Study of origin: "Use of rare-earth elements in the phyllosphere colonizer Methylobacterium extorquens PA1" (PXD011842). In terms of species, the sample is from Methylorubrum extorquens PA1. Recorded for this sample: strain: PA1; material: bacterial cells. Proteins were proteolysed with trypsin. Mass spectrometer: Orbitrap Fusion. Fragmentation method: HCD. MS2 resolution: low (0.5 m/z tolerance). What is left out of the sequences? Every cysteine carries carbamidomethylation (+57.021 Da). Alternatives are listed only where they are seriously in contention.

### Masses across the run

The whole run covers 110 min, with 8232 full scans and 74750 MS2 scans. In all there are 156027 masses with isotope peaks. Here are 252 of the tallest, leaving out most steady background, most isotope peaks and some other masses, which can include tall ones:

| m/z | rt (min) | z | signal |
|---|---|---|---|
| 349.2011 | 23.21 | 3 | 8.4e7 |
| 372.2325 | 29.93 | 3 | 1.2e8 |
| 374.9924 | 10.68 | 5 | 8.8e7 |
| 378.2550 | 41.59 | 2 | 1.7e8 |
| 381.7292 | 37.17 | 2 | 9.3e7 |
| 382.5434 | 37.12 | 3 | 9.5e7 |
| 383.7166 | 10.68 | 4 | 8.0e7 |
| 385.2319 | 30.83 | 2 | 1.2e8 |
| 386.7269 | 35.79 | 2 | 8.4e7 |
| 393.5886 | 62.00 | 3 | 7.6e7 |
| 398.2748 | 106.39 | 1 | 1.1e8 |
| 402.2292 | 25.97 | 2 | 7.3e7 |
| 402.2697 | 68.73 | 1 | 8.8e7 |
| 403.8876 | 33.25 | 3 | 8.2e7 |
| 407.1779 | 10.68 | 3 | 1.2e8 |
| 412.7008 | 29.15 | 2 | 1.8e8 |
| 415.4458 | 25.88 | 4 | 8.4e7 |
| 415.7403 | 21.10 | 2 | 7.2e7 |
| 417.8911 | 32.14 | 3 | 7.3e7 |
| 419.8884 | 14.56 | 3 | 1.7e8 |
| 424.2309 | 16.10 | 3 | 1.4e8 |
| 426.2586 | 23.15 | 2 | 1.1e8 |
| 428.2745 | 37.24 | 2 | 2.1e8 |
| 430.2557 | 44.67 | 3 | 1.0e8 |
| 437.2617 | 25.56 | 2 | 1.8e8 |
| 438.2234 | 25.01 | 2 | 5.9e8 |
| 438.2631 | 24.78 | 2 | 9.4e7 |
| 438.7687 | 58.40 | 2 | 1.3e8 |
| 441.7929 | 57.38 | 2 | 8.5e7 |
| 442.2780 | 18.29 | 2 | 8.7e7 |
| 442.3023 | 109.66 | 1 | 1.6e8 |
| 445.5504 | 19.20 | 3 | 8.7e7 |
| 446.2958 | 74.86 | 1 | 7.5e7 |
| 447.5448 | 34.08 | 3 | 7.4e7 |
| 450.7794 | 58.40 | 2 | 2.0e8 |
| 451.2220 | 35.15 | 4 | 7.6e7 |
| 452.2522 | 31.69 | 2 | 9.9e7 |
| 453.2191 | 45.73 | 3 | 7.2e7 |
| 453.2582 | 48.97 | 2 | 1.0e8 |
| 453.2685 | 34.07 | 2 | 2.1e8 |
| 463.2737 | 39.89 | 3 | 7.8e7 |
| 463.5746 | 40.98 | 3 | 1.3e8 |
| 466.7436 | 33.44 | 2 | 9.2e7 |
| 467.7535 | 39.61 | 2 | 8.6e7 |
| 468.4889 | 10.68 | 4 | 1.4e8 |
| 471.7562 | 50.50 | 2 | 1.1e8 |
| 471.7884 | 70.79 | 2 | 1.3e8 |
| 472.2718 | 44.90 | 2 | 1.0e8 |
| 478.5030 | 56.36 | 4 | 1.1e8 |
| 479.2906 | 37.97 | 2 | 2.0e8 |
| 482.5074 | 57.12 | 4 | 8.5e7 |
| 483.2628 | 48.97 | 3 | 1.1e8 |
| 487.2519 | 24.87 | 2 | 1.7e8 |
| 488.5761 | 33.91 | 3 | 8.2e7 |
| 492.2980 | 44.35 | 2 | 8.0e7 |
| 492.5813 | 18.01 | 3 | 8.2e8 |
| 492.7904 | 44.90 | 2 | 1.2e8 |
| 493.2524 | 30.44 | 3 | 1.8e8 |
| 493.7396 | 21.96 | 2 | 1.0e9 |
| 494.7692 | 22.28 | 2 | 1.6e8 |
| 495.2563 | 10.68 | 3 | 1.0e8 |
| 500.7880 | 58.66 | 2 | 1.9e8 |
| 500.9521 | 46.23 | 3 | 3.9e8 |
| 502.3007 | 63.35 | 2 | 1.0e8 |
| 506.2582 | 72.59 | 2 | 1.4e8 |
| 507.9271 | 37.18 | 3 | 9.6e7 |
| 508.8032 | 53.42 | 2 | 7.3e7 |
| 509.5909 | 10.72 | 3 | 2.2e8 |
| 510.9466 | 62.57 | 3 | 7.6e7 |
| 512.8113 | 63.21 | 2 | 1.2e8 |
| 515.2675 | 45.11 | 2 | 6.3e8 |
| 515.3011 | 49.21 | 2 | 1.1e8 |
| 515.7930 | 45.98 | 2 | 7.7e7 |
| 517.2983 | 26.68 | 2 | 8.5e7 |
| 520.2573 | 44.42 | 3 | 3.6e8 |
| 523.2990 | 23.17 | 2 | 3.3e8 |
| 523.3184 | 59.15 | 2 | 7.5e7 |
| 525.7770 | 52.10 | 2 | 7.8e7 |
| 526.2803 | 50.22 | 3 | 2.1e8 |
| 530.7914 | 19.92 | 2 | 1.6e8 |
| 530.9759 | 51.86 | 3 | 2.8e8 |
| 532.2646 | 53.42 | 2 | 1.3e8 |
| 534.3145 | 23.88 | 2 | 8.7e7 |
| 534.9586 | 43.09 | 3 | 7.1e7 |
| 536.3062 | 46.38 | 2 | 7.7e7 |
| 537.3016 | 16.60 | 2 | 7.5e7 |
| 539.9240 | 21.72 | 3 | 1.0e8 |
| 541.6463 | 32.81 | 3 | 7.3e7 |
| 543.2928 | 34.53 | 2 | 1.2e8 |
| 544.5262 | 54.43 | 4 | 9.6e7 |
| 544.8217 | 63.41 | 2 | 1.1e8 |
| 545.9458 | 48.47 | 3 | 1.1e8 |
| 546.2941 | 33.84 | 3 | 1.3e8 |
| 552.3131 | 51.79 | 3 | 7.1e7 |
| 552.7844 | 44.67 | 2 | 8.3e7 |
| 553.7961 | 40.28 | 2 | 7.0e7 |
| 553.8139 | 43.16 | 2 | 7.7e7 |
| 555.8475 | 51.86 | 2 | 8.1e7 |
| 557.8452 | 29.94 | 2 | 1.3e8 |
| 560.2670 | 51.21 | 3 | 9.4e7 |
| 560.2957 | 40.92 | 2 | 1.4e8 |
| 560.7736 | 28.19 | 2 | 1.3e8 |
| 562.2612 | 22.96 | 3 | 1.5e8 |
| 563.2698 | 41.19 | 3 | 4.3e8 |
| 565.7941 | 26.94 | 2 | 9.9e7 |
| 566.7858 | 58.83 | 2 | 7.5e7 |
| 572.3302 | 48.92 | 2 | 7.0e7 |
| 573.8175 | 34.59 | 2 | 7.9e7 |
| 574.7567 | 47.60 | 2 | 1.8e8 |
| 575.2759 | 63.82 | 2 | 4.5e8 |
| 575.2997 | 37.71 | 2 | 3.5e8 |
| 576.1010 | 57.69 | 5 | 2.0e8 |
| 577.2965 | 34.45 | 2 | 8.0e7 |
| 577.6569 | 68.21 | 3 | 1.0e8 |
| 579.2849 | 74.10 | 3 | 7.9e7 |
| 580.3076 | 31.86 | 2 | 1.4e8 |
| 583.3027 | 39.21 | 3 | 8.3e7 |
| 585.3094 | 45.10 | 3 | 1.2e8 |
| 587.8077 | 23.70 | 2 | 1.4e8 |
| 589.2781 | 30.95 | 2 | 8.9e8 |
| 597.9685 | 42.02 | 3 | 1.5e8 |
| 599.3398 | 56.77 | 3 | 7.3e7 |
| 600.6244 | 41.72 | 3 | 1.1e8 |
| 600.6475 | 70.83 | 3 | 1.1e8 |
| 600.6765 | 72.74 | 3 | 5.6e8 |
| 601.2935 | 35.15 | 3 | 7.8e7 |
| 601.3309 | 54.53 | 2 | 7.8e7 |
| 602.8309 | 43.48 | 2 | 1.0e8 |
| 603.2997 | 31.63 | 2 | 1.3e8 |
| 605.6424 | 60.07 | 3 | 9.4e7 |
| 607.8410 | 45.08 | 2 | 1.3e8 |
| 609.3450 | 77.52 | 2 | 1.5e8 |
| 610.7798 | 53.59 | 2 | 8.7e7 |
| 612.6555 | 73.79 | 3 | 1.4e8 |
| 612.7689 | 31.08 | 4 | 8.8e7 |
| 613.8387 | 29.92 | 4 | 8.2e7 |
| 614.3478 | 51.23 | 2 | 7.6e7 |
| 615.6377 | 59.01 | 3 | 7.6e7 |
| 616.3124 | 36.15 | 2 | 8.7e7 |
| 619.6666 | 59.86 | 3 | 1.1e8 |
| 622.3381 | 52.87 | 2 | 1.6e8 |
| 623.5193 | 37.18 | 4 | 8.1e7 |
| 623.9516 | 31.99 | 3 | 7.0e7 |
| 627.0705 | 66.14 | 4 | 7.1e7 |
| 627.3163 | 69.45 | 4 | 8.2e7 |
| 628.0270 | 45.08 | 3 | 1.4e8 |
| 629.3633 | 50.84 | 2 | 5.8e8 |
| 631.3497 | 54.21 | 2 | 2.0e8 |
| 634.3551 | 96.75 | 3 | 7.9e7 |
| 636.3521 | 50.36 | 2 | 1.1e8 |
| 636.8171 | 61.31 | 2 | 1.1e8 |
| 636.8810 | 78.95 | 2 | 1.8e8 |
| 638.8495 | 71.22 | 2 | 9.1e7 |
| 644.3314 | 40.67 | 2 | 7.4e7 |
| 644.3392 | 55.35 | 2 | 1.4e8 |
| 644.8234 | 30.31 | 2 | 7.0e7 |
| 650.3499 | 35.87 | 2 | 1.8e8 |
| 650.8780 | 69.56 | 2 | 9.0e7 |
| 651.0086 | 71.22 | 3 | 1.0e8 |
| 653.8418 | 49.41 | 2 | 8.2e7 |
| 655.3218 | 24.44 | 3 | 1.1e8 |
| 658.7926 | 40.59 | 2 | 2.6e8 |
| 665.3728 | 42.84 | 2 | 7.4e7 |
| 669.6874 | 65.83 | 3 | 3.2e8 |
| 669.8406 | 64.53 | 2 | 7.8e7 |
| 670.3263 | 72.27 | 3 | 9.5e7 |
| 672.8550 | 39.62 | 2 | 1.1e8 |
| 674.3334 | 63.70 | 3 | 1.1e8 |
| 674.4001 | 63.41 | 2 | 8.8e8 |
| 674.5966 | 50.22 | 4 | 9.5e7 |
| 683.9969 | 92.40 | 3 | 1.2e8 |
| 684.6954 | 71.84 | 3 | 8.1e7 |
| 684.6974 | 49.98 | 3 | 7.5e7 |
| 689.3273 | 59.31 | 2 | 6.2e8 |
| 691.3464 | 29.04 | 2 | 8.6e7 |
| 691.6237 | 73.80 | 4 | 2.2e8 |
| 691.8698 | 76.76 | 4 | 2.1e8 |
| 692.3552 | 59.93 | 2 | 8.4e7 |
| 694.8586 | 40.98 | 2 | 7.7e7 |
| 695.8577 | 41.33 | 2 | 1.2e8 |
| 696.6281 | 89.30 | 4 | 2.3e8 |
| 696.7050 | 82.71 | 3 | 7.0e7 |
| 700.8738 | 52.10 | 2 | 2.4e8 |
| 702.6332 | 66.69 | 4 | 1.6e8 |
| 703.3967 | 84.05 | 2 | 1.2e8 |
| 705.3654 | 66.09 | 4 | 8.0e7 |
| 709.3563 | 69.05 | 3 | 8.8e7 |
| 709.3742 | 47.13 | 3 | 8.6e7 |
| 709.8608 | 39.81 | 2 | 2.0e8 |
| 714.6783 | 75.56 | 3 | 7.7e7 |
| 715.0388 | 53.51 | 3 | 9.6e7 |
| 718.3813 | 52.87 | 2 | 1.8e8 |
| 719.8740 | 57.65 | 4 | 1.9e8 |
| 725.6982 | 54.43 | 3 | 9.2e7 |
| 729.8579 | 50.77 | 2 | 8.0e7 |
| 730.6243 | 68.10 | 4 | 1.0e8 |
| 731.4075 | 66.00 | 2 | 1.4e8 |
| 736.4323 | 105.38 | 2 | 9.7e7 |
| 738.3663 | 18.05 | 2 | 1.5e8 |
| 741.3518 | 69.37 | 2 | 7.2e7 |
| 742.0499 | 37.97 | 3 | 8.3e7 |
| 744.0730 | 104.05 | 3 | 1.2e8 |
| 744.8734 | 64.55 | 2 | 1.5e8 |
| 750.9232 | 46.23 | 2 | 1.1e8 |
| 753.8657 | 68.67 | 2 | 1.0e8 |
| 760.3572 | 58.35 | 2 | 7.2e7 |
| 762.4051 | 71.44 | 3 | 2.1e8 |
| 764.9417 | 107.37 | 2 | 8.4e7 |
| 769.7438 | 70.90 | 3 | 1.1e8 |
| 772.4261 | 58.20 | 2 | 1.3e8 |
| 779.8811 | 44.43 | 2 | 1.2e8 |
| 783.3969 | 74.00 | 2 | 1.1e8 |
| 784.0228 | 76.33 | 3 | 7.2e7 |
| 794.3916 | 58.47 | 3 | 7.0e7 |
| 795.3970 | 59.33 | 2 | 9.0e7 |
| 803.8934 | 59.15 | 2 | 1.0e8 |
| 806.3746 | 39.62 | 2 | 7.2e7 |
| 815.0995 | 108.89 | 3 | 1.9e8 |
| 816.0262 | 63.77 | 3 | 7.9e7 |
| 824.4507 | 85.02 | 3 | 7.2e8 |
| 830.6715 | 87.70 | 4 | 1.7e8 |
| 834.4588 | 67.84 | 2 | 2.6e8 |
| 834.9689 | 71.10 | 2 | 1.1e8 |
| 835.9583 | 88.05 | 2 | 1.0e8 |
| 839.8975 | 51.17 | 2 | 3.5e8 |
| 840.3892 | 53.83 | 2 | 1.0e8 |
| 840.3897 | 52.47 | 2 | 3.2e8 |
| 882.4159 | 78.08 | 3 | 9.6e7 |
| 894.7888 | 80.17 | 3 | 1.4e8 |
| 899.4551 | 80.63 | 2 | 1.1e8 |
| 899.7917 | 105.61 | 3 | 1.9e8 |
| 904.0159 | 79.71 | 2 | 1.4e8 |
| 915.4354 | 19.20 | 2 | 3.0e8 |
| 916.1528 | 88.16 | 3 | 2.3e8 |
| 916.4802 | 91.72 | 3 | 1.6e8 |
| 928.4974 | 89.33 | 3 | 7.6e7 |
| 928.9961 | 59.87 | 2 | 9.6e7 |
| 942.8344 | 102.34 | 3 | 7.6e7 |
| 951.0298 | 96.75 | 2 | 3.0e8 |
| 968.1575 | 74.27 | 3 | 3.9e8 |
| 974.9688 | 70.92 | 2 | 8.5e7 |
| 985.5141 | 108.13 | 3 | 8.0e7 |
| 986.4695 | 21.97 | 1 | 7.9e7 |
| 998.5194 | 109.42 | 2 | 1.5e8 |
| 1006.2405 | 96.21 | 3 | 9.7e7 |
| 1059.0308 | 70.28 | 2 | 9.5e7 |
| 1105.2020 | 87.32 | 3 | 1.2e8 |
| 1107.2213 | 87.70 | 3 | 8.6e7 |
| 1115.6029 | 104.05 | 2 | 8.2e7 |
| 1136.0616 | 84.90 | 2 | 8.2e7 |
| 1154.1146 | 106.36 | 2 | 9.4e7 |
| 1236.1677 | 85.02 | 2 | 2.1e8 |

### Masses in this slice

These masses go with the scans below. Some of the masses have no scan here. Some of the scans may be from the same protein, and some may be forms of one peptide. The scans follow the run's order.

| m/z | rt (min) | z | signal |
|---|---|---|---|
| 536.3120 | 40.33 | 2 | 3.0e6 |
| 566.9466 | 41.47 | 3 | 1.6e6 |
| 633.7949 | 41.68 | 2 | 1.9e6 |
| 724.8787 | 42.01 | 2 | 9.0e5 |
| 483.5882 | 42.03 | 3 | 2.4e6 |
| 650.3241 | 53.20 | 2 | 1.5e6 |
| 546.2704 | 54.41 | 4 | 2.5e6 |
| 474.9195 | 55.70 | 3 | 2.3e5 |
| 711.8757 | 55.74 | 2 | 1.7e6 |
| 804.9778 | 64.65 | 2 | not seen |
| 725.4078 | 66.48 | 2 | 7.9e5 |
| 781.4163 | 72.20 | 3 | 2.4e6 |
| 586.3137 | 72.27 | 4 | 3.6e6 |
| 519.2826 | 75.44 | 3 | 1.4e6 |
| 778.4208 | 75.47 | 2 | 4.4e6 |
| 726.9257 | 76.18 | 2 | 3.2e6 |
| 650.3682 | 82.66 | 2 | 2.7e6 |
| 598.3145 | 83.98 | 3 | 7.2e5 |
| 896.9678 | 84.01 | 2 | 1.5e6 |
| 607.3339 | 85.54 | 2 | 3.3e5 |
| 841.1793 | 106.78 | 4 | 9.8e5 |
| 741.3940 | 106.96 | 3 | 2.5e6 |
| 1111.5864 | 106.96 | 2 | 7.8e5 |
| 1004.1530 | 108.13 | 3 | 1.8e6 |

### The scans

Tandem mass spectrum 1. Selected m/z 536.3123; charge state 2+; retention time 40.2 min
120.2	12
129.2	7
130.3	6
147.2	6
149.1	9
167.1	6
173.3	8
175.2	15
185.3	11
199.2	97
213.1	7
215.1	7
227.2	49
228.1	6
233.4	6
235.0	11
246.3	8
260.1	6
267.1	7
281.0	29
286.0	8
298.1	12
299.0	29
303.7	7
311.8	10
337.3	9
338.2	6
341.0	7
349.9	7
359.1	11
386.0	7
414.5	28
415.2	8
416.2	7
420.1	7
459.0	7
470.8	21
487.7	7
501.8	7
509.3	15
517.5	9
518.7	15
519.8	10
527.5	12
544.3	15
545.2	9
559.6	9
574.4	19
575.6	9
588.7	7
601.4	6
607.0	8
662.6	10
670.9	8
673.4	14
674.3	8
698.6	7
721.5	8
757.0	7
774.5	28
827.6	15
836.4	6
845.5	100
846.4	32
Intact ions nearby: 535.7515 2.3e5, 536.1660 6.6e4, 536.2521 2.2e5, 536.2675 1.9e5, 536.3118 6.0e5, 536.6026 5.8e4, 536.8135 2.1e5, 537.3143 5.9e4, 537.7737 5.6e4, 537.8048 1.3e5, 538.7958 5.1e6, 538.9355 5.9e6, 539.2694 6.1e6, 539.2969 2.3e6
Best match: LLATENALAR
Confidence: confident
Source protein: 23S rRNA (Guanosine(2251)-2'-O)-methyltransferase RlmB (rlmB, A0AAX3WI13, Methylorubrum extorquens)
Identified fragments: y1 +R = 175.2; y2 +A = 246.3; y3 +L = 359.1; y5 +NA = 544.3; y6 +E = 673.4; y6²⁺ = 337.3; y7 +T = 774.5; y8 +A = 845.5; b2 +LL = 227.2; b3 +A = 298.1; a2 = 199.2; parent-H2O²⁺ = 527.5; y8 13C = 846.4

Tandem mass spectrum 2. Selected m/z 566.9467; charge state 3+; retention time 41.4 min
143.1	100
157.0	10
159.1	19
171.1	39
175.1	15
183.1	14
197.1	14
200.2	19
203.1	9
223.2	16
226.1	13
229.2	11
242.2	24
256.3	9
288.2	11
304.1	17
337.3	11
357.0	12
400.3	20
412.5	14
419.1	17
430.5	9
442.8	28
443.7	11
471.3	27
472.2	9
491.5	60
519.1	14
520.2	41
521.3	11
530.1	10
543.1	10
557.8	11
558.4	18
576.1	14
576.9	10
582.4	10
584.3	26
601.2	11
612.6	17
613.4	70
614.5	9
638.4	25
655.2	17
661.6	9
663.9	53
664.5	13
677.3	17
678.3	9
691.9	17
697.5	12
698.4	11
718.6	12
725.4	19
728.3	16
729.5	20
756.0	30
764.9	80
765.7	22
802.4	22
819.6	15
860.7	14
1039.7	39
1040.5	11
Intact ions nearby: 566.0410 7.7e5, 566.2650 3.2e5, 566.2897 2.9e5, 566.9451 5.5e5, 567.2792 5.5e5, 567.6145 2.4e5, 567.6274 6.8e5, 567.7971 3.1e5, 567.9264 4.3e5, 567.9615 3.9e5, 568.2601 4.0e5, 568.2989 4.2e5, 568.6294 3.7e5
Best match: AVAMTWGYTATKNER
Confidence: confident
Source protein: Insulinase family protein (BK022_13045, A0A1S1P8R0, Methylorubrum extorquens)
Identified fragments: y1 +R = 175.1; y2 +E = 304.1; y6 = 718.6; y7 +T = 819.6; y9 +GY = 1039.7; y9²⁺ = 520.2; y10²⁺ +W = 613.4; y11²⁺ +T = 663.9; y12²⁺ +M = 729.5; y13²⁺ +A = 764.9; b2 +AV = 171.1; b3 +A = 242.2; b9²⁺ = 491.5; a2 = 143.1; Imm-W = 159.1; y9 13C = 1040.5

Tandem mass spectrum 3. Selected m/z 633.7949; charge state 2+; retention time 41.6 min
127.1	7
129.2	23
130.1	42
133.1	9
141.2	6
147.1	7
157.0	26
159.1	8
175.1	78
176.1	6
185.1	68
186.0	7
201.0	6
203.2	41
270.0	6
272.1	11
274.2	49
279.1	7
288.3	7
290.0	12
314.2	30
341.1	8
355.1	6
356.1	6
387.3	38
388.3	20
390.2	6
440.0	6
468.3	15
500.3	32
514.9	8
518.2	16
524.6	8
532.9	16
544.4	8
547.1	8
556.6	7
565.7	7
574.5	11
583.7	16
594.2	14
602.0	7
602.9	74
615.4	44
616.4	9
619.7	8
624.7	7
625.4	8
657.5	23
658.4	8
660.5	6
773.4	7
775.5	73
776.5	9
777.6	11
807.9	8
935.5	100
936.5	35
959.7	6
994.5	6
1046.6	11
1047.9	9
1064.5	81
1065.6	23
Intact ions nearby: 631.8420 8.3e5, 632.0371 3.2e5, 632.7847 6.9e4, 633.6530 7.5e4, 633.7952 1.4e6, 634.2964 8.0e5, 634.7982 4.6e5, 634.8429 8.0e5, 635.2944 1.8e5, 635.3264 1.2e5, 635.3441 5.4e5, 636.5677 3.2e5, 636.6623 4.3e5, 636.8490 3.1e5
Best match: TTECCDLLVR
Confidence: confident
Source protein: 23S rRNA (Guanosine(2251)-2'-O)-methyltransferase RlmB (rlmB, A0AAX3WI13, Methylorubrum extorquens)
Identified fragments: y2 +VR = 274.2; y3 +L = 387.3; y4 +L = 500.3; y5 +D = 615.4; y6 +C = 775.5; y7 +C = 935.5; y7²⁺ = 468.3; y8 +E = 1064.5; y8²⁺ = 532.9; b2 +TT = 203.2; y1-H2O = 157.0; y9-H2O²⁺ = 574.5; b2-H2O = 185.1; b3-H2O = 314.2; y1 or a2 = 175.1; y5 13C = 616.4; y6 13C = 776.5; y7 13C = 936.5; y8 13C = 1065.6

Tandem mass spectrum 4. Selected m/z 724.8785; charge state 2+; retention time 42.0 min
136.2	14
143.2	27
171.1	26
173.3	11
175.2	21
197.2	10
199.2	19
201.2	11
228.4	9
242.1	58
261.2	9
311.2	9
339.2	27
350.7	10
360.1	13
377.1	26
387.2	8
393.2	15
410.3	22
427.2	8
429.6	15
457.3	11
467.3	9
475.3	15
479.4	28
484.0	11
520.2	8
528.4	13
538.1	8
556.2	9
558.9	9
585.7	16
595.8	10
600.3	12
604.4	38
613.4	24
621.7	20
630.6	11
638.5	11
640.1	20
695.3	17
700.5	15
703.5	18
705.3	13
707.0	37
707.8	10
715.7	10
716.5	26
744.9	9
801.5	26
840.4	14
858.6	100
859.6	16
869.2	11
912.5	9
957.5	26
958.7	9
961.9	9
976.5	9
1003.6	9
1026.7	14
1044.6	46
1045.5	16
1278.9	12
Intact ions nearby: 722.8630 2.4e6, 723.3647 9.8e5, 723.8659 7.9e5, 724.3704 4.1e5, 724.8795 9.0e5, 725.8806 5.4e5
Best match: GLAYSVGTSLTSHR
Confidence: confident
Source protein: Insulinase family protein (BK022_13045, A0A1S1P8R0, Methylorubrum extorquens)
Identified fragments: y1 +R = 175.2; y5 = 613.4; y6 +S = 700.5; y7 +T = 801.5; y8 +G = 858.6; y9 +V = 957.5; y9²⁺ = 479.4; y10 +S = 1044.6; y11²⁺ +Y = 604.4; y12²⁺ +A = 640.1; b2 +GL = 171.1; b3 +A = 242.1; b4-H2O = 387.2; a2 = 143.2; Imm-Y = 136.2; y8 13C = 859.6; y10 13C = 1045.5

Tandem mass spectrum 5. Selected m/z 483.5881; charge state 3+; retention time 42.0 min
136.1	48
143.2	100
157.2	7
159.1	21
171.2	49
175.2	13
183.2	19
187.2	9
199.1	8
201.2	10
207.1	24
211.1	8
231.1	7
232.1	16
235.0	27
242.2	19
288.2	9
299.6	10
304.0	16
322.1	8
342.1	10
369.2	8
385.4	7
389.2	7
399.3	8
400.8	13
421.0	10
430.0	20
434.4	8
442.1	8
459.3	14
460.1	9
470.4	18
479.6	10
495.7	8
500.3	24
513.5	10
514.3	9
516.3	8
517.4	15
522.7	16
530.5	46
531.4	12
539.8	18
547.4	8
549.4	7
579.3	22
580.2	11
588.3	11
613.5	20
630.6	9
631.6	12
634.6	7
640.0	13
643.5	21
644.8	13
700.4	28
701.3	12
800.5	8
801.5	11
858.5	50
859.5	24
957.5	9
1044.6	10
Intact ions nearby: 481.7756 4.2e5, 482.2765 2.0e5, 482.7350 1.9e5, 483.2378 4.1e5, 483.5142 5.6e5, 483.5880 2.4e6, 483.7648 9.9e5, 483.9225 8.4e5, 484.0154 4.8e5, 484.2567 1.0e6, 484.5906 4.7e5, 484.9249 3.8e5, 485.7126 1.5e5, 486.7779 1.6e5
The same neutral mass as scan 4, at another charge and at about the same time. The peaks in common include scan 4's y5, y6, y7, y8, y9, y9²⁺, y10 and y12²⁺.
Best match: GLAYSVGTSLTSHR
Confidence: confident
Source protein: Insulinase family protein (BK022_13045, A0A1S1P8R0, Methylorubrum extorquens)
Identified fragments: y1 +R = 175.2; y3 +SH = 399.3; y4 +T = 500.3; y5 +L = 613.5; y6 +S = 700.4; y7 +T = 801.5; y8 +G = 858.5; y8²⁺ = 430.0; y9 +V = 957.5; y9²⁺ = 479.6; y10 +S = 1044.6; y10²⁺ = 522.7; y12²⁺ +AY = 640.0; b2 +GL = 171.2; b3 +A = 242.2; y9-H2O²⁺ = 470.4; a2 = 143.2; Imm-Y = 136.1; y6 13C = 701.3; y8 13C = 859.5

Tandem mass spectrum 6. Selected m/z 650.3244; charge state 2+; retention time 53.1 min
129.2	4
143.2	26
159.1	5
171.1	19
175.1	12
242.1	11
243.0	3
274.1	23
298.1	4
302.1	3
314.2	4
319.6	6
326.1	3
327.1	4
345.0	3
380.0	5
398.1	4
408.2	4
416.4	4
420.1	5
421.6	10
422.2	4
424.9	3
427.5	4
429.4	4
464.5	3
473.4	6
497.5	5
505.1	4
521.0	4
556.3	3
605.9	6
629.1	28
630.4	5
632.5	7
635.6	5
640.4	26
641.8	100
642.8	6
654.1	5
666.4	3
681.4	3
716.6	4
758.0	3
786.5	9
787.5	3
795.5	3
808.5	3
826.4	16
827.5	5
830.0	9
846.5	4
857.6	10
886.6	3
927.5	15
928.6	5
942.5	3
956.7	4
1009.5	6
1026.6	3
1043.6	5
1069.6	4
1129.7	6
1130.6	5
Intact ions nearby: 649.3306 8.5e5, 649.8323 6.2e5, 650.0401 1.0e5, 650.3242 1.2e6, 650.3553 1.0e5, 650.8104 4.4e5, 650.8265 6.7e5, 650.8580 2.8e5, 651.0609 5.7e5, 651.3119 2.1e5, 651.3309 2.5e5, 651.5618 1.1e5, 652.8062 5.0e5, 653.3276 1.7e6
Compared with scan 2, the neutral mass is about 399.18 Da lighter. Recurring here: scan 2's b2 and b3. Shifted by that mass: scan 2's y9 to 640.4 (y6 here).
Best match: AVAMTWGYTATK
Confidence: confident
Source protein: Insulinase family protein (BK022_13045, A0A1S1P8R0, Methylorubrum extorquens)
Identified fragments: y6 = 640.4; y7 +W = 826.4; y8 +T = 927.5; y10 +AM = 1129.7; b2 +AV = 171.1; b3 +A = 242.1; y1-H2O = 129.2; y7-H2O = 808.5; a2 = 143.2; Imm-W = 159.1; y7 13C = 827.5; y8 13C = 928.6; y10 13C = 1130.6

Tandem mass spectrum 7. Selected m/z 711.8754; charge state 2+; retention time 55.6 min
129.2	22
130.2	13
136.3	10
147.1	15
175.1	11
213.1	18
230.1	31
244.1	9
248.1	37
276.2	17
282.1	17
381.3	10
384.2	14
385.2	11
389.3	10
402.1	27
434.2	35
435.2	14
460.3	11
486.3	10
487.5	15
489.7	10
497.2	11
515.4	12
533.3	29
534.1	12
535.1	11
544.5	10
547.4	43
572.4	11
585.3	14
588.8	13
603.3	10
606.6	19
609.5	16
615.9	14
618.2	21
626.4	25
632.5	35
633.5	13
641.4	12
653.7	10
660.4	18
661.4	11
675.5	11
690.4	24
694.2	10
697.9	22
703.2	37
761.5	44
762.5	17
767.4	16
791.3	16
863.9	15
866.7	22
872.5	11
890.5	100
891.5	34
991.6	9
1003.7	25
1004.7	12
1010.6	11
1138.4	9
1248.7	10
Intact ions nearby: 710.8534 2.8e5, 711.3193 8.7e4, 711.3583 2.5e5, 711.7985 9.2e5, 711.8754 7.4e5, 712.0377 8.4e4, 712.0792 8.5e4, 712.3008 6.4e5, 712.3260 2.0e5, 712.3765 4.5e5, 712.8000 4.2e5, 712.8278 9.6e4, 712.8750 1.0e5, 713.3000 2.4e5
Best match: SSSGTIETLSAITR
Confidence: confident
Source protein: Insulinase family protein (BK022_13045, A0A1S1P8R0, Methylorubrum extorquens)
Identified fragments: y2 +TR = 276.2; y3 +I = 389.3; y4 +A = 460.3; y5 +S = 547.4; y6 +L = 660.4; y7 +T = 761.5; y7²⁺ = 381.3; y8 +E = 890.5; y9 +I = 1003.7; b6 = 533.3; b3-H2O = 244.1; b5-H2O = 402.1; a2 = 147.1; b2 or y1 = 175.1; y12 or b13 = 1248.7; parent-H2O²⁺ = 703.2; b6 13C = 534.1; y7 13C = 762.5; y8 13C = 891.5; y9 13C = 1004.7

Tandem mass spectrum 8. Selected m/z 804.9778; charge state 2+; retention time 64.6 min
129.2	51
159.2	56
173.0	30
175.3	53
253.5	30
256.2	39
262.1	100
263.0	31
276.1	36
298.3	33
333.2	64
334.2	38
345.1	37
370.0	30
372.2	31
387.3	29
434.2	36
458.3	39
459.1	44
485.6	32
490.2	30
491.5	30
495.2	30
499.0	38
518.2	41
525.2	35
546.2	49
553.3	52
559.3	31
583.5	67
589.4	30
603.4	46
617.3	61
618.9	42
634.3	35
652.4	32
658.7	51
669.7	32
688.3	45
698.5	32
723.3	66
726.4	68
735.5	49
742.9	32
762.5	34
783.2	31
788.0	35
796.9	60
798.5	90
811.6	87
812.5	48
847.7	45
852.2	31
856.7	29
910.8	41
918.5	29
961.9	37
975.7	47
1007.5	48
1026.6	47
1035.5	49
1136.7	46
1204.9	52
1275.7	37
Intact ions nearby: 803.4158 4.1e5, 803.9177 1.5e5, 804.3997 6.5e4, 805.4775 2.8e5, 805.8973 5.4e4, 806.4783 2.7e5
Best match: RIVVDLDVPQSVIR
Confidence: fairly confident
Source protein: Insulinase family protein (BK022_13045, A0A1S1P8R0, Methylorubrum extorquens)
Identified fragments: y1 +R = 175.3; y3 +VI = 387.3; y7 = 798.5; y9 +LD = 1026.6; b5 = 583.5; b7 +LD = 811.6; b8 +V = 910.8; b9 +P = 1007.5; b2-NH3 = 253.5; a1 = 129.2; b7 13C = 812.5

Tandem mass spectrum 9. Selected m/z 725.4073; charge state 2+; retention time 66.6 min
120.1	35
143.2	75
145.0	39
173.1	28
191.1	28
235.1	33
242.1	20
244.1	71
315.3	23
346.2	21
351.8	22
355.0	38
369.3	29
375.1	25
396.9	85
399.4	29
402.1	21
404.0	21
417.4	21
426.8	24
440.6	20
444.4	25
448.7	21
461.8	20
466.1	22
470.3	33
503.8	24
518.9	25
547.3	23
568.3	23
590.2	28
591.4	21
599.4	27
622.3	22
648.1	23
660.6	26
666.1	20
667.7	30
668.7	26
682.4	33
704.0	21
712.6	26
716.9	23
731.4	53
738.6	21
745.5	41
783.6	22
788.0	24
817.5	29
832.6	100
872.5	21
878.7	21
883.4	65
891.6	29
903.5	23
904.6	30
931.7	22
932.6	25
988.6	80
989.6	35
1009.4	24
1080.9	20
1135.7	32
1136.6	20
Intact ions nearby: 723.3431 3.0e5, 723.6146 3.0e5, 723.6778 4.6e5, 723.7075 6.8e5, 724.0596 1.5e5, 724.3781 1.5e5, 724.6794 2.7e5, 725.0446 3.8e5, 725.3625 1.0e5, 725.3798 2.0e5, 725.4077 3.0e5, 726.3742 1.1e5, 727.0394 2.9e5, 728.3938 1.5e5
Best match: TAAAFGVTAIVTTAR
Confidence: confident
Source protein: 23S rRNA (Guanosine(2251)-2'-O)-methyltransferase RlmB (rlmB, A0AAX3WI13, Methylorubrum extorquens)
Identified fragments: y5 = 547.3; y7 +AI = 731.4; y8 +T = 832.6; y9 +V = 931.7; y10 +G = 988.6; y11 +F = 1135.7; y11²⁺ = 568.3; b2 +TA = 173.1; b3 +A = 244.1; b4 +A = 315.3; b10 = 903.5; a2 = 145.0; Imm-F = 120.1; y10 13C = 989.6; y11 13C = 1136.6

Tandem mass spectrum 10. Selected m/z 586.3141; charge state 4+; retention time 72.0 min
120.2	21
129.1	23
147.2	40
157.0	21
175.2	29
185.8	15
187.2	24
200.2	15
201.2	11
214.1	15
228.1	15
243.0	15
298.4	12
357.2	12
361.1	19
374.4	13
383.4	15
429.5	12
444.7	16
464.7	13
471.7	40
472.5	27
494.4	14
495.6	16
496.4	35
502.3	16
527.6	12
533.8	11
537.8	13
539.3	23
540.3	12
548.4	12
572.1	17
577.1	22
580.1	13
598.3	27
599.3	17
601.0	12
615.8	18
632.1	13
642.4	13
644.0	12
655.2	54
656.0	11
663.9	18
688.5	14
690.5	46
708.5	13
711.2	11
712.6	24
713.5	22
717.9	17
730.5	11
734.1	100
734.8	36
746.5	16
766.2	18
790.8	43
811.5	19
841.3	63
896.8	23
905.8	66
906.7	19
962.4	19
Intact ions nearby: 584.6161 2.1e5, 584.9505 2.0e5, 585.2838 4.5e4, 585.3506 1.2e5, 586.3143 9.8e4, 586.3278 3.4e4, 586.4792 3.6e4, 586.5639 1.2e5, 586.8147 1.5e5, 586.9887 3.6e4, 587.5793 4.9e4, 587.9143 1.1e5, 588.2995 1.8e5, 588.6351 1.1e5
Best match: SSSGTIETLSAITRDDLVALHR
Confidence: confident
Source protein: Insulinase family protein (BK022_13045, A0A1S1P8R0, Methylorubrum extorquens)
Identified fragments: y4 = 496.4; y5²⁺ +V = 298.4; y6 +L = 708.5; y11²⁺ = 655.2; y13²⁺ +SA = 734.1; y14²⁺ +L = 790.8; y14³⁺ = 527.6; y15²⁺ +T = 841.3; y16²⁺ +E = 905.8; y17²⁺ +I = 962.4; a2 = 147.2; y1 or b2 = 175.2; y12²⁺ or y6-H2O = 690.5

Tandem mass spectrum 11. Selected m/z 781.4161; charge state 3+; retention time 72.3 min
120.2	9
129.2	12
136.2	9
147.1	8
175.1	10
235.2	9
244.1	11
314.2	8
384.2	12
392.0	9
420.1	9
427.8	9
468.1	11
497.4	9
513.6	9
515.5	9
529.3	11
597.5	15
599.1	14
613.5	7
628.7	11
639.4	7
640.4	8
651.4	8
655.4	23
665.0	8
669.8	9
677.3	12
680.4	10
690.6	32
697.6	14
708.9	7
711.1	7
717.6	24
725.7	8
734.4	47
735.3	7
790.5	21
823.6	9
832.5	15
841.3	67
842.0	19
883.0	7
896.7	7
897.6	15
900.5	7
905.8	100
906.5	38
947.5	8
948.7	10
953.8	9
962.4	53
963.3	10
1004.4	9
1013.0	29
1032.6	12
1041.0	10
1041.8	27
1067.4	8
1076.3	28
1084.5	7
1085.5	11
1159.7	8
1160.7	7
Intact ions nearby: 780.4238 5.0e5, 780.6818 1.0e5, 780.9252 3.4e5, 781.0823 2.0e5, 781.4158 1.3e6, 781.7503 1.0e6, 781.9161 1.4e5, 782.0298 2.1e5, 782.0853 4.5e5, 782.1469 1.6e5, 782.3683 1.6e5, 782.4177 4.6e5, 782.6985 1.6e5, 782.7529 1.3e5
The same neutral mass as scan 10, in a different charge state and at about the same time. Shared peaks include that scan's y13²⁺, y14²⁺, y15²⁺, y16²⁺ and y17²⁺.
Best match: SSSGTIETLSAITRDDLVALHR
Confidence: confident
Source protein: Insulinase family protein (BK022_13045, A0A1S1P8R0, Methylorubrum extorquens)
Identified fragments: y7 = 823.6; y12²⁺ = 690.6; y13²⁺ +S = 734.4; y14²⁺ +L = 790.5; y15²⁺ +T = 841.3; y16²⁺ +E = 905.8; y17²⁺ +I = 962.4; y18²⁺ +T = 1013.0; y19²⁺ +G = 1041.0; b5 = 420.1; y16-H2O²⁺ = 896.7; b3-H2O = 244.1; a2 = 147.1; y1 or b2 = 175.1

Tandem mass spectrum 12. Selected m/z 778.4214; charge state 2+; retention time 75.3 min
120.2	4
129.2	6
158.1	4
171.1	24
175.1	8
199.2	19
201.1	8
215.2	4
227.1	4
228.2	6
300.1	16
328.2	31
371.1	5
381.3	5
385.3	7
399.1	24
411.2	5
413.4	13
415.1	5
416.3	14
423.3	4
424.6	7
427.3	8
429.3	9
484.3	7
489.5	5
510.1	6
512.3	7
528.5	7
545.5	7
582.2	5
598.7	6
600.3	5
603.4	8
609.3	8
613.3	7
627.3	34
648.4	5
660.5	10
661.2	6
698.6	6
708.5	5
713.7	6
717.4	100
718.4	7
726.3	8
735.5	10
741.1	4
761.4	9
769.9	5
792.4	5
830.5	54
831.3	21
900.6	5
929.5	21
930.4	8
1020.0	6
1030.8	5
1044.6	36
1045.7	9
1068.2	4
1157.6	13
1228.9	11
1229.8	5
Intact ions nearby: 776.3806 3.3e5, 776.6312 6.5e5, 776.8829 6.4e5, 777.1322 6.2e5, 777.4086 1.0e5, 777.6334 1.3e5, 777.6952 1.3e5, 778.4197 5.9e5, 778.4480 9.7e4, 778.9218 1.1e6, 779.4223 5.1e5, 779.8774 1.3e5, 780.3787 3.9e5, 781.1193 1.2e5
Best match: VVEALDVIGDEIQR
Confidence: confident
Source protein: Insulinase family protein (BK022_13045, A0A1S1P8R0, Methylorubrum extorquens)
Identified fragments: y1 +R = 175.1; y3 +IQ = 416.3; y5 +DE = 660.5; y6 +G = 717.4; y7 +I = 830.5; y8 +V = 929.5; y9 +D = 1044.6; y10 +L = 1157.6; b2 +VV = 199.2; b3 +E = 328.2; b4 +A = 399.1; b5 +L = 512.3; b6 +D = 627.3; b7 +V = 726.3; y1-NH3 = 158.1; b4-H2O = 381.3; b6-H2O = 609.3; b7-H2O = 708.5; a2 = 171.1; a3 = 300.1; a5 = 484.3; y6 13C = 718.4; y7 13C = 831.3; y8 13C = 930.4; y9 13C = 1045.7

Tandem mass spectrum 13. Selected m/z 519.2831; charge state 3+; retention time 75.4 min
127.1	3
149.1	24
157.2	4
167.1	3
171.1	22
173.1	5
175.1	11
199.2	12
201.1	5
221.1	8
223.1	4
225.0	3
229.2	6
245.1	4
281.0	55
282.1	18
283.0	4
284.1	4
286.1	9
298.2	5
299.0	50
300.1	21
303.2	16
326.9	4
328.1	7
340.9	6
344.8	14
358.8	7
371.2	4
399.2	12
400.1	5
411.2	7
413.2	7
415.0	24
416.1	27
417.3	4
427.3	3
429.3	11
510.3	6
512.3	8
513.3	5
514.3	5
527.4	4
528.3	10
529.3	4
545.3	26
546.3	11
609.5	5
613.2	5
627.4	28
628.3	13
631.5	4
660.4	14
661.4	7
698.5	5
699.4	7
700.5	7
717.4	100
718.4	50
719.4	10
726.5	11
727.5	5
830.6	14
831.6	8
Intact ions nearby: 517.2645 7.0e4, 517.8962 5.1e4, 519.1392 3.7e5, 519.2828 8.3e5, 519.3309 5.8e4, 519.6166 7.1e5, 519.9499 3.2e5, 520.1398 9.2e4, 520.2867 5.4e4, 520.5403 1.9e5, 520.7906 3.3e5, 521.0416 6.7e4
The same neutral mass as scan 12, in a different charge state and at about the same time. Recurring here: scan 12's b3, b4, b5, b7, y1, y5, y6 and y7.
Best match: VVEALDVIGDEIQR
Confidence: confident
Source protein: Insulinase family protein (BK022_13045, A0A1S1P8R0, Methylorubrum extorquens)
Identified fragments: y1 +R = 175.1; y2 +Q = 303.2; y4 +EI = 545.3; y5 +D = 660.4; y6 +G = 717.4; y7 +I = 830.6; b2 +VV = 199.2; b3 +E = 328.1; b4 +A = 399.2; b5 +L = 512.3; b7 +DV = 726.5; y1-H2O = 157.2; y2-NH3 = 286.1; y4-H2O = 527.4; y4-NH3 = 528.3; y6-H2O = 699.4; a2 = 171.1; y7²⁺ or y3 = 416.1; b6 or b12²⁺ = 627.4; y4-NH3 13C = 529.3; y4 13C = 546.3; y5 13C = 661.4; y6 13C = 718.4; b7 13C = 727.5; y7 13C = 831.6

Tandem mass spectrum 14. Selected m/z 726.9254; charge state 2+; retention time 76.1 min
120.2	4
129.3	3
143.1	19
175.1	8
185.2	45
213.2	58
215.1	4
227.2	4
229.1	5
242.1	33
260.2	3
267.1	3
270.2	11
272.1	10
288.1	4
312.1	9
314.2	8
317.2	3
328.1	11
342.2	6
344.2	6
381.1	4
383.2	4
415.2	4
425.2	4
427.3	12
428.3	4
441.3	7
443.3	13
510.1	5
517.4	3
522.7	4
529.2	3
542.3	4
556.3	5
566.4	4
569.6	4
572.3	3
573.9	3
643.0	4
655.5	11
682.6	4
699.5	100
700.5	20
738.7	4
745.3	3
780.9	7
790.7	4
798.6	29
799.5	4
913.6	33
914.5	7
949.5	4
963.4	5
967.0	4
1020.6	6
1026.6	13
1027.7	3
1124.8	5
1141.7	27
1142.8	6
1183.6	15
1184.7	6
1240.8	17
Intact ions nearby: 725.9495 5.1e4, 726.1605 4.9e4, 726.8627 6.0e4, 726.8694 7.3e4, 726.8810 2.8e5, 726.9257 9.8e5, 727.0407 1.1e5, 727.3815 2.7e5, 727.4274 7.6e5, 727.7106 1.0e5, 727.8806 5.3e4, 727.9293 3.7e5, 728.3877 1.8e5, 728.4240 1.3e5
Relative to scan 8, the neutral mass is about 156.10 Da lighter. The peaks in common include that scan's y1, y7 and y9. Moved by the same mass: that scan's b5 to 427.3 (b4 here), b7 to 655.5 (b6 here).
Best match: IVVDLDVPQSVIR
Confidence: confident
Source protein: Insulinase family protein (BK022_13045, A0A1S1P8R0, Methylorubrum extorquens)
Identified fragments: y1 +R = 175.1; y6 = 699.5; y7 +V = 798.6; y8 +D = 913.6; y9 +L = 1026.6; y10 +D = 1141.7; y11 +V = 1240.8; b2 +IV = 213.2; b3 +V = 312.1; b4 +D = 427.3; b6 +LD = 655.5; y2-H2O = 270.2; a2 = 185.2; b4 13C = 428.3; y6 13C = 700.5; y7 13C = 799.5; y8 13C = 914.5; y9 13C = 1027.7; y10 13C = 1142.8

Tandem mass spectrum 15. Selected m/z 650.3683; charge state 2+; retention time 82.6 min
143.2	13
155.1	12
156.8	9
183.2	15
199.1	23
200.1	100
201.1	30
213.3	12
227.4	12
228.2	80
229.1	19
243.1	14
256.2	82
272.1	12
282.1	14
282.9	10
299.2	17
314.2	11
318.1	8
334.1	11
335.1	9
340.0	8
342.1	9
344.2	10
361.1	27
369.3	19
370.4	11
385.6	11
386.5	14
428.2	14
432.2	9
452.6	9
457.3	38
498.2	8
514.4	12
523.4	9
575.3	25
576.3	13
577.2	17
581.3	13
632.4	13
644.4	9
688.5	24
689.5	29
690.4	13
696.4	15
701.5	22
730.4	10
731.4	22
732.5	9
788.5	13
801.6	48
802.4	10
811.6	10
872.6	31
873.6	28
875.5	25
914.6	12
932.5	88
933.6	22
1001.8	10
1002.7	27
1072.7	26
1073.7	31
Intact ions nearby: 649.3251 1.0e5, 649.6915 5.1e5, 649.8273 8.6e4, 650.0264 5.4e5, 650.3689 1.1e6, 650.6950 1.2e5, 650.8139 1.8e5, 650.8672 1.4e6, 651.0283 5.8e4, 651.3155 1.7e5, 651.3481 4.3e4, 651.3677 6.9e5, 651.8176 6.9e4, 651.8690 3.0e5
Best match: NLAEALITLGER
Confidence: confident
Source protein: 23S rRNA (Guanosine(2251)-2'-O)-methyltransferase RlmB (rlmB, A0AAX3WI13, Methylorubrum extorquens)
Identified fragments: y3 +GER = 361.1; y5 +TL = 575.3; y6 +I = 688.5; y7 +L = 801.6; y8 +A = 872.6; y9 +E = 1001.8; y10 +A = 1072.7; b2 +NL = 228.2; b3 +A = 299.2; b4 +E = 428.2; y4-NH3 = 457.3; b3-NH3 = 282.1; a2 = 200.1

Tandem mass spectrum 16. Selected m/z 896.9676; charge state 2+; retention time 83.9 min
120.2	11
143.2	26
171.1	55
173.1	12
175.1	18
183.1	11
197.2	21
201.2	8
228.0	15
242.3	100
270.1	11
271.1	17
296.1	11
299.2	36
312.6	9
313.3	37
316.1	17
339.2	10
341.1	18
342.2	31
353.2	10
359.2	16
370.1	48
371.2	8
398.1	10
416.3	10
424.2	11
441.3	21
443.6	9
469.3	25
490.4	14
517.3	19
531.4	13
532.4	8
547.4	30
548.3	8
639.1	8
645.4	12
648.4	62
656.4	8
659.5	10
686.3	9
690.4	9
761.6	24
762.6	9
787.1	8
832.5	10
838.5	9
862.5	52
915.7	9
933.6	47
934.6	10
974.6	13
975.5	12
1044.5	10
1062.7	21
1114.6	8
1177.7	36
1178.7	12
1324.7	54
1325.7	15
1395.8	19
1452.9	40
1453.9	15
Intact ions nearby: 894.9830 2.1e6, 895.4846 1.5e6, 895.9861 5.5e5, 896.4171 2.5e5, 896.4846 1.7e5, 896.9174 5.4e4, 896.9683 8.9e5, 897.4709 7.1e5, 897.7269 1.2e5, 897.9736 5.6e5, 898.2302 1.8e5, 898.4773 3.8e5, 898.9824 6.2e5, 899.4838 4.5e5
Best match: VAAVGAFDEATITGMIAR
Confidence: confident
Source protein: Insulinase family protein (BK022_13045, A0A1S1P8R0, Methylorubrum extorquens)
Identified fragments: y1 +R = 175.1; y3 +IA = 359.2; y4 +M = 490.4; y5 +G = 547.4; y6 +T = 648.4; y7 +I = 761.6; y8 +T = 862.5; y9 +A = 933.6; y10 +E = 1062.7; y11 +D = 1177.7; y12 +F = 1324.7; y13 +A = 1395.8; y14 +G = 1452.9; b2 +VA = 171.1; b3 +A = 242.3; b4 +V = 341.1; b5 +G = 398.1; b6 +A = 469.3; y3-NH3 = 342.2; y9-H2O = 915.7; y10-H2O = 1044.5; a2 = 143.2; a4 = 313.3; a6 = 441.3; a9 = 832.5; Imm-F = 120.2; y5 13C = 548.3; y7 13C = 762.6; y9 13C = 934.6; y11 13C = 1178.7; y12 13C = 1325.7; y14 13C = 1453.9

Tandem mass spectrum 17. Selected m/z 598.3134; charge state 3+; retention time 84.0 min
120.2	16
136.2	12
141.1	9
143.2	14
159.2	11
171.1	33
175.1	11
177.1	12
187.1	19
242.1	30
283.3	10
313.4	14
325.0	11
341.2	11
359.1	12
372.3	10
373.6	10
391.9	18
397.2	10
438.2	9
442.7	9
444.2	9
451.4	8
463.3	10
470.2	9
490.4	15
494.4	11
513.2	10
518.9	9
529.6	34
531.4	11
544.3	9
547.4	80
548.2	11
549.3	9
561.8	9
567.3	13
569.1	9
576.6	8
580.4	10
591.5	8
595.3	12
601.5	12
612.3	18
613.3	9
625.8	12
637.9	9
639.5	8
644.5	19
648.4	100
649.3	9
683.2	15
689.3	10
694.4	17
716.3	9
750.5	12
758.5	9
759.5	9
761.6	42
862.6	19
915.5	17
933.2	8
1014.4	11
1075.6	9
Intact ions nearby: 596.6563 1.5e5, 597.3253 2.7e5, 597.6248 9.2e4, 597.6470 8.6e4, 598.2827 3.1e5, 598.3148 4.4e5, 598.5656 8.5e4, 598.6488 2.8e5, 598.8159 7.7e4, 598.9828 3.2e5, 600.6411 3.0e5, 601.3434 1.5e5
Same neutral mass as scan 16, in a different charge state and at about the same time. Shared peaks include scan 16's b2, y1, y4, y5, y6, y7 and y8.
Best match: VAAVGAFDEATITGMIAR
Confidence: confident
Source protein: Insulinase family protein (BK022_13045, A0A1S1P8R0, Methylorubrum extorquens)
Identified fragments: y1 +R = 175.1; y4 +MIA = 490.4; y5 +G = 547.4; y6 +T = 648.4; y7 +I = 761.6; y8 +T = 862.6; b2 +VA = 171.1; b6-H2O = 451.4; a2 = 143.2; Imm-F = 120.2; y6 13C = 649.3

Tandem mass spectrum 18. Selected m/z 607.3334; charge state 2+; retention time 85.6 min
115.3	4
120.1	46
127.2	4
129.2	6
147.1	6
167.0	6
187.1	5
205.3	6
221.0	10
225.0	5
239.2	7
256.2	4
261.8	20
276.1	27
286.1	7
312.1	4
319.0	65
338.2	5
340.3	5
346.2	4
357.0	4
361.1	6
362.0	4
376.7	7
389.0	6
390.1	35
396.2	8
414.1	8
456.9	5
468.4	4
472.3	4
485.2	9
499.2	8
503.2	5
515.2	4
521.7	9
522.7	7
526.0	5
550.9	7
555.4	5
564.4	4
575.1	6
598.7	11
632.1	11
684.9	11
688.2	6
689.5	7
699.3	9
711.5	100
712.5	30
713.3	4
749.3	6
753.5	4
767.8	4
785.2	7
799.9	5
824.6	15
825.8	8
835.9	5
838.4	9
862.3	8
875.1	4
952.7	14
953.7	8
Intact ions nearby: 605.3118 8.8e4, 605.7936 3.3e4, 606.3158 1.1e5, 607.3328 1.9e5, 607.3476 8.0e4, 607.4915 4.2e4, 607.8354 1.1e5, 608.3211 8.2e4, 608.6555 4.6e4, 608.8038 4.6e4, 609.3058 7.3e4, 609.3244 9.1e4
Best match: (+43.01)-AFGALPEAGPLK
Confidence: fairly confident
Source protein: Insulinase family protein (BK022_13045, A0A1S1P8R0, Methylorubrum extorquens)
Identified fragments: y1 +K = 147.1; y3 +PL = 357.0; y4 +G = 414.1; y7 +PEA = 711.5; y8 +L = 824.6; y10 +GA = 952.7; b2 +(+43.01)-AF = 261.8; b3 +G = 319.0; b4 +A = 390.1; b5 +L = 503.2; y4-H2O = 396.2; y5 or b5-H2O = 485.2; Imm-F = 120.1; y7 13C = 712.5; y10 13C = 953.7

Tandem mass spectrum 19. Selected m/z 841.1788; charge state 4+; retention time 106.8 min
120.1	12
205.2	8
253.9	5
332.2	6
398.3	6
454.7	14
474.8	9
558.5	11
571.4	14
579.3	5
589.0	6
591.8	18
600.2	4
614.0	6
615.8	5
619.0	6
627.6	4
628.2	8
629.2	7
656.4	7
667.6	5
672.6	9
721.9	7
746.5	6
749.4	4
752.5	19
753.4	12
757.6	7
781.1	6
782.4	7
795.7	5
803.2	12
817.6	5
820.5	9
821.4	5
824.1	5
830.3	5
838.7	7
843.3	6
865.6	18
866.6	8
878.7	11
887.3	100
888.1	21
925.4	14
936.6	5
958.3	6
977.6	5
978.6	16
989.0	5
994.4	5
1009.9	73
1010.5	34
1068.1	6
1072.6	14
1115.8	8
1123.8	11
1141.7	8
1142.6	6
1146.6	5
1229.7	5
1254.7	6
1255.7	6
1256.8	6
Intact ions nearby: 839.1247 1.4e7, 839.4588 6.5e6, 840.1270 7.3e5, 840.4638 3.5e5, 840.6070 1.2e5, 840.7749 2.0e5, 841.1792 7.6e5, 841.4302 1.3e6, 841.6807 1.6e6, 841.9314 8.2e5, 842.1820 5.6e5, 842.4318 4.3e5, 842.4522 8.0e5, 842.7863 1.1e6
Best match: FGMPGVAWRDPDFIPAYVLNHILGGGAFTSR
Confidence: confident
Source protein: Insulinase family protein (BK022_13045, A0A1S1P8R0, Methylorubrum extorquens)
Identified fragments: y8 = 752.5; y9 +L = 865.6; y10 +I = 978.6; y11 +H = 1115.8; y11²⁺ = 558.5; y12 +N = 1229.7; y15²⁺ +YVL = 803.2; y16²⁺ +A = 838.7; y17²⁺ +P = 887.3; y17³⁺ = 591.8; y25³⁺ = 925.4; y28³⁺ +PGV = 1009.9; y30³⁺ +GM = 1072.6; b2 +FG = 205.2; b18²⁺ = 1010.5; b6-H2O = 571.4; Imm-F = 120.1; y8 13C = 753.4; y9 13C = 866.6

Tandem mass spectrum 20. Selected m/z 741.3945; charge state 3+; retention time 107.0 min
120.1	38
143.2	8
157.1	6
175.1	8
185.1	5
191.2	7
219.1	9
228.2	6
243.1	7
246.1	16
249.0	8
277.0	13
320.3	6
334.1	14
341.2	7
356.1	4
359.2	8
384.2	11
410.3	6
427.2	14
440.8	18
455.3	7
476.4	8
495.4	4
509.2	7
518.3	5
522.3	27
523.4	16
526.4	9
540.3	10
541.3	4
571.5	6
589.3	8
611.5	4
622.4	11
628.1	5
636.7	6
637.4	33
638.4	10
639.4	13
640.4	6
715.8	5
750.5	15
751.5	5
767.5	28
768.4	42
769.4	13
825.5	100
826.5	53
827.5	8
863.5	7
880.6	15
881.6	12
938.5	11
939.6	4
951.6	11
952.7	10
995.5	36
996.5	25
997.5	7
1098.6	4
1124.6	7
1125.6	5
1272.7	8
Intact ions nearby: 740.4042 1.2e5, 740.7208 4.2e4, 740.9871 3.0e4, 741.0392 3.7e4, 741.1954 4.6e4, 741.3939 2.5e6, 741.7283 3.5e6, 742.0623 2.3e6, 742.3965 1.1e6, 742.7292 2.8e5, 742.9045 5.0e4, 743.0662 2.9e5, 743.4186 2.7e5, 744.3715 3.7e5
Best match: IANQLVQIAFEGLGMDYIAR
Confidence: confident
Source protein: Insulinase family protein (BK022_13045, A0A1S1P8R0, Methylorubrum extorquens)
Identified fragments: y1 +R = 175.1; y2 +A = 246.1; y3 +I = 359.2; y4 +Y = 522.3; y5 +D = 637.4; y6 +M = 768.4; y7 +G = 825.5; y8 +L = 938.5; y9 +G = 995.5; y10 +E = 1124.6; b2 +IA = 185.1; b4 +NQ = 427.2; b5 +L = 540.3; b6 +V = 639.4; b7 +Q = 767.5; b8 +I = 880.6; b8²⁺ = 440.8; b9 +A = 951.6; b9²⁺ = 476.4; b10 +F = 1098.6; y2-H2O = 228.2; y3-H2O = 341.2; b4-NH3 = 410.3; b6-NH3 = 622.4; b8-NH3 = 863.5; a6 = 611.5; b7-NH3 or y6-H2O = 750.5; Imm-F = 120.1; b5 13C = 541.3; y5 13C = 638.4; b6 13C = 640.4; y6 13C = 769.4; y7 13C = 826.5; y8 13C = 939.6; y9 13C = 996.5; y10 13C = 1125.6

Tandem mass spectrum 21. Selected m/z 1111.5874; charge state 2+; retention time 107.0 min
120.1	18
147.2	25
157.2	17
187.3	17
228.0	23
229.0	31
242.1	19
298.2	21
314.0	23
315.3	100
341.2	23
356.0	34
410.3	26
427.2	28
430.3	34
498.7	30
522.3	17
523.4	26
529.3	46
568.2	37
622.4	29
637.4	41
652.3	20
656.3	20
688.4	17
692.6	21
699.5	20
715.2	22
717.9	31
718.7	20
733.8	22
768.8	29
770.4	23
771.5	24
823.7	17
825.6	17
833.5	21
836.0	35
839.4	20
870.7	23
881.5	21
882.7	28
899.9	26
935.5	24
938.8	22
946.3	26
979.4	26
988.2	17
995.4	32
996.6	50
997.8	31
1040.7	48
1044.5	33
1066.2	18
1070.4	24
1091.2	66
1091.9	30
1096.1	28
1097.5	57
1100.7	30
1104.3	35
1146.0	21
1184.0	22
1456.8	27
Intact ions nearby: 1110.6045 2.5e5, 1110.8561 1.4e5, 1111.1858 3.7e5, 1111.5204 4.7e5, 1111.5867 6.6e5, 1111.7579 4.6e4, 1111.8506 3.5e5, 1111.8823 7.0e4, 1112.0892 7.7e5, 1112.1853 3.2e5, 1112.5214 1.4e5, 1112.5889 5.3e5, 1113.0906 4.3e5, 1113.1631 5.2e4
Same neutral mass as scan 20, in a different charge state and at about the same time. Recurring here: scan 20's b4, y5, y7 and y9.
Best match: IANQLVQIAFEGLGMDYIAR
Confidence: fairly confident
Source protein: Insulinase family protein (BK022_13045, A0A1S1P8R0, Methylorubrum extorquens)
Identified fragments: y5 = 637.4; y7 +GM = 825.6; y9 +GL = 995.4; b4 = 427.2; y2-H2O = 228.0; y3-H2O = 341.2; b4-NH3 = 410.3; b5-NH3 = 523.4; b6-NH3 = 622.4; a2 = 157.2; y4 or b5-H2O = 522.3; Imm-F = 120.1

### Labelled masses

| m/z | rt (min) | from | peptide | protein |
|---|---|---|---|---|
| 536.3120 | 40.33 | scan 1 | LLATENALAR | rlmB |
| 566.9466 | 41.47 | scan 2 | AVAMTWGYTATKNER | Insulinase family protein (A0A1S1P8R0) |
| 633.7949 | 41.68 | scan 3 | TTECCDLLVR | rlmB |
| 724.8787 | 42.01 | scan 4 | GLAYSVGTSLTSHR | Insulinase family protein (A0A1S1P8R0) |
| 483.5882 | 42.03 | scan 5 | GLAYSVGTSLTSHR | Insulinase family protein (A0A1S1P8R0) |
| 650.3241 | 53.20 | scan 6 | AVAMTWGYTATK | Insulinase family protein (A0A1S1P8R0) |
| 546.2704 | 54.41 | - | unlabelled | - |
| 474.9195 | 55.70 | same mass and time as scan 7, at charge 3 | SSSGTIETLSAITR | Insulinase family protein (A0A1S1P8R0) |
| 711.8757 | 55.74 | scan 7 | SSSGTIETLSAITR | Insulinase family protein (A0A1S1P8R0) |
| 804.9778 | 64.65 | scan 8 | RIVVDLDVPQSVIR | Insulinase family protein (A0A1S1P8R0) |
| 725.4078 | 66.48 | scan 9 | TAAAFGVTAIVTTAR | rlmB |
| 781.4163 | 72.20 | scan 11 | SSSGTIETLSAITRDDLVALHR | Insulinase family protein (A0A1S1P8R0) |
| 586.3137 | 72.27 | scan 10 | SSSGTIETLSAITRDDLVALHR | Insulinase family protein (A0A1S1P8R0) |
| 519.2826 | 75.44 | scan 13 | VVEALDVIGDEIQR | Insulinase family protein (A0A1S1P8R0) |
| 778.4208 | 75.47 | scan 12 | VVEALDVIGDEIQR | Insulinase family protein (A0A1S1P8R0) |
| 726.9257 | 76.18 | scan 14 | IVVDLDVPQSVIR | Insulinase family protein (A0A1S1P8R0) |
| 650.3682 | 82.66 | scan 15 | NLAEALITLGER | rlmB |
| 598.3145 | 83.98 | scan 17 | VAAVGAFDEATITGMIAR | Insulinase family protein (A0A1S1P8R0) |
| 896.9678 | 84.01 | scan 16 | VAAVGAFDEATITGMIAR | Insulinase family protein (A0A1S1P8R0) |
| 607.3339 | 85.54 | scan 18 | (+43.01)-AFGALPEAGPLK | Insulinase family protein (A0A1S1P8R0) |
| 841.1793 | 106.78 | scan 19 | FGMPGVAWRDPDFIPAYVLNHILGGGAFTSR | Insulinase family protein (A0A1S1P8R0) |
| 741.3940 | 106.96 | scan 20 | IANQLVQIAFEGLGMDYIAR | Insulinase family protein (A0A1S1P8R0) |
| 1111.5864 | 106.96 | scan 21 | IANQLVQIAFEGLGMDYIAR | Insulinase family protein (A0A1S1P8R0) |
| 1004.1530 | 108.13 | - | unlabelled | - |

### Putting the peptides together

- Scans 1, 3, 9 and 15: 4 peptides of 23S rRNA (Guanosine(2251)-2'-O)-methyltransferase RlmB (rlmB, A0AAX3WI13, Methylorubrum extorquens). These scans cover residues 56-65, 137-151, 178-189 and 228-237 of its 268 residues.
- Scans 2, 4, 5, 6, 7, 8, 10, 11, 12, 13, 14, 16, 17, 18, 19, 20 and 21: 12 peptides of Insulinase family protein (BK022_13045, A0A1S1P8R0, Methylorubrum extorquens). These scans cover residues 170-191, 201-230, 243-287, 297-339 and 371-390 of its 427 residues.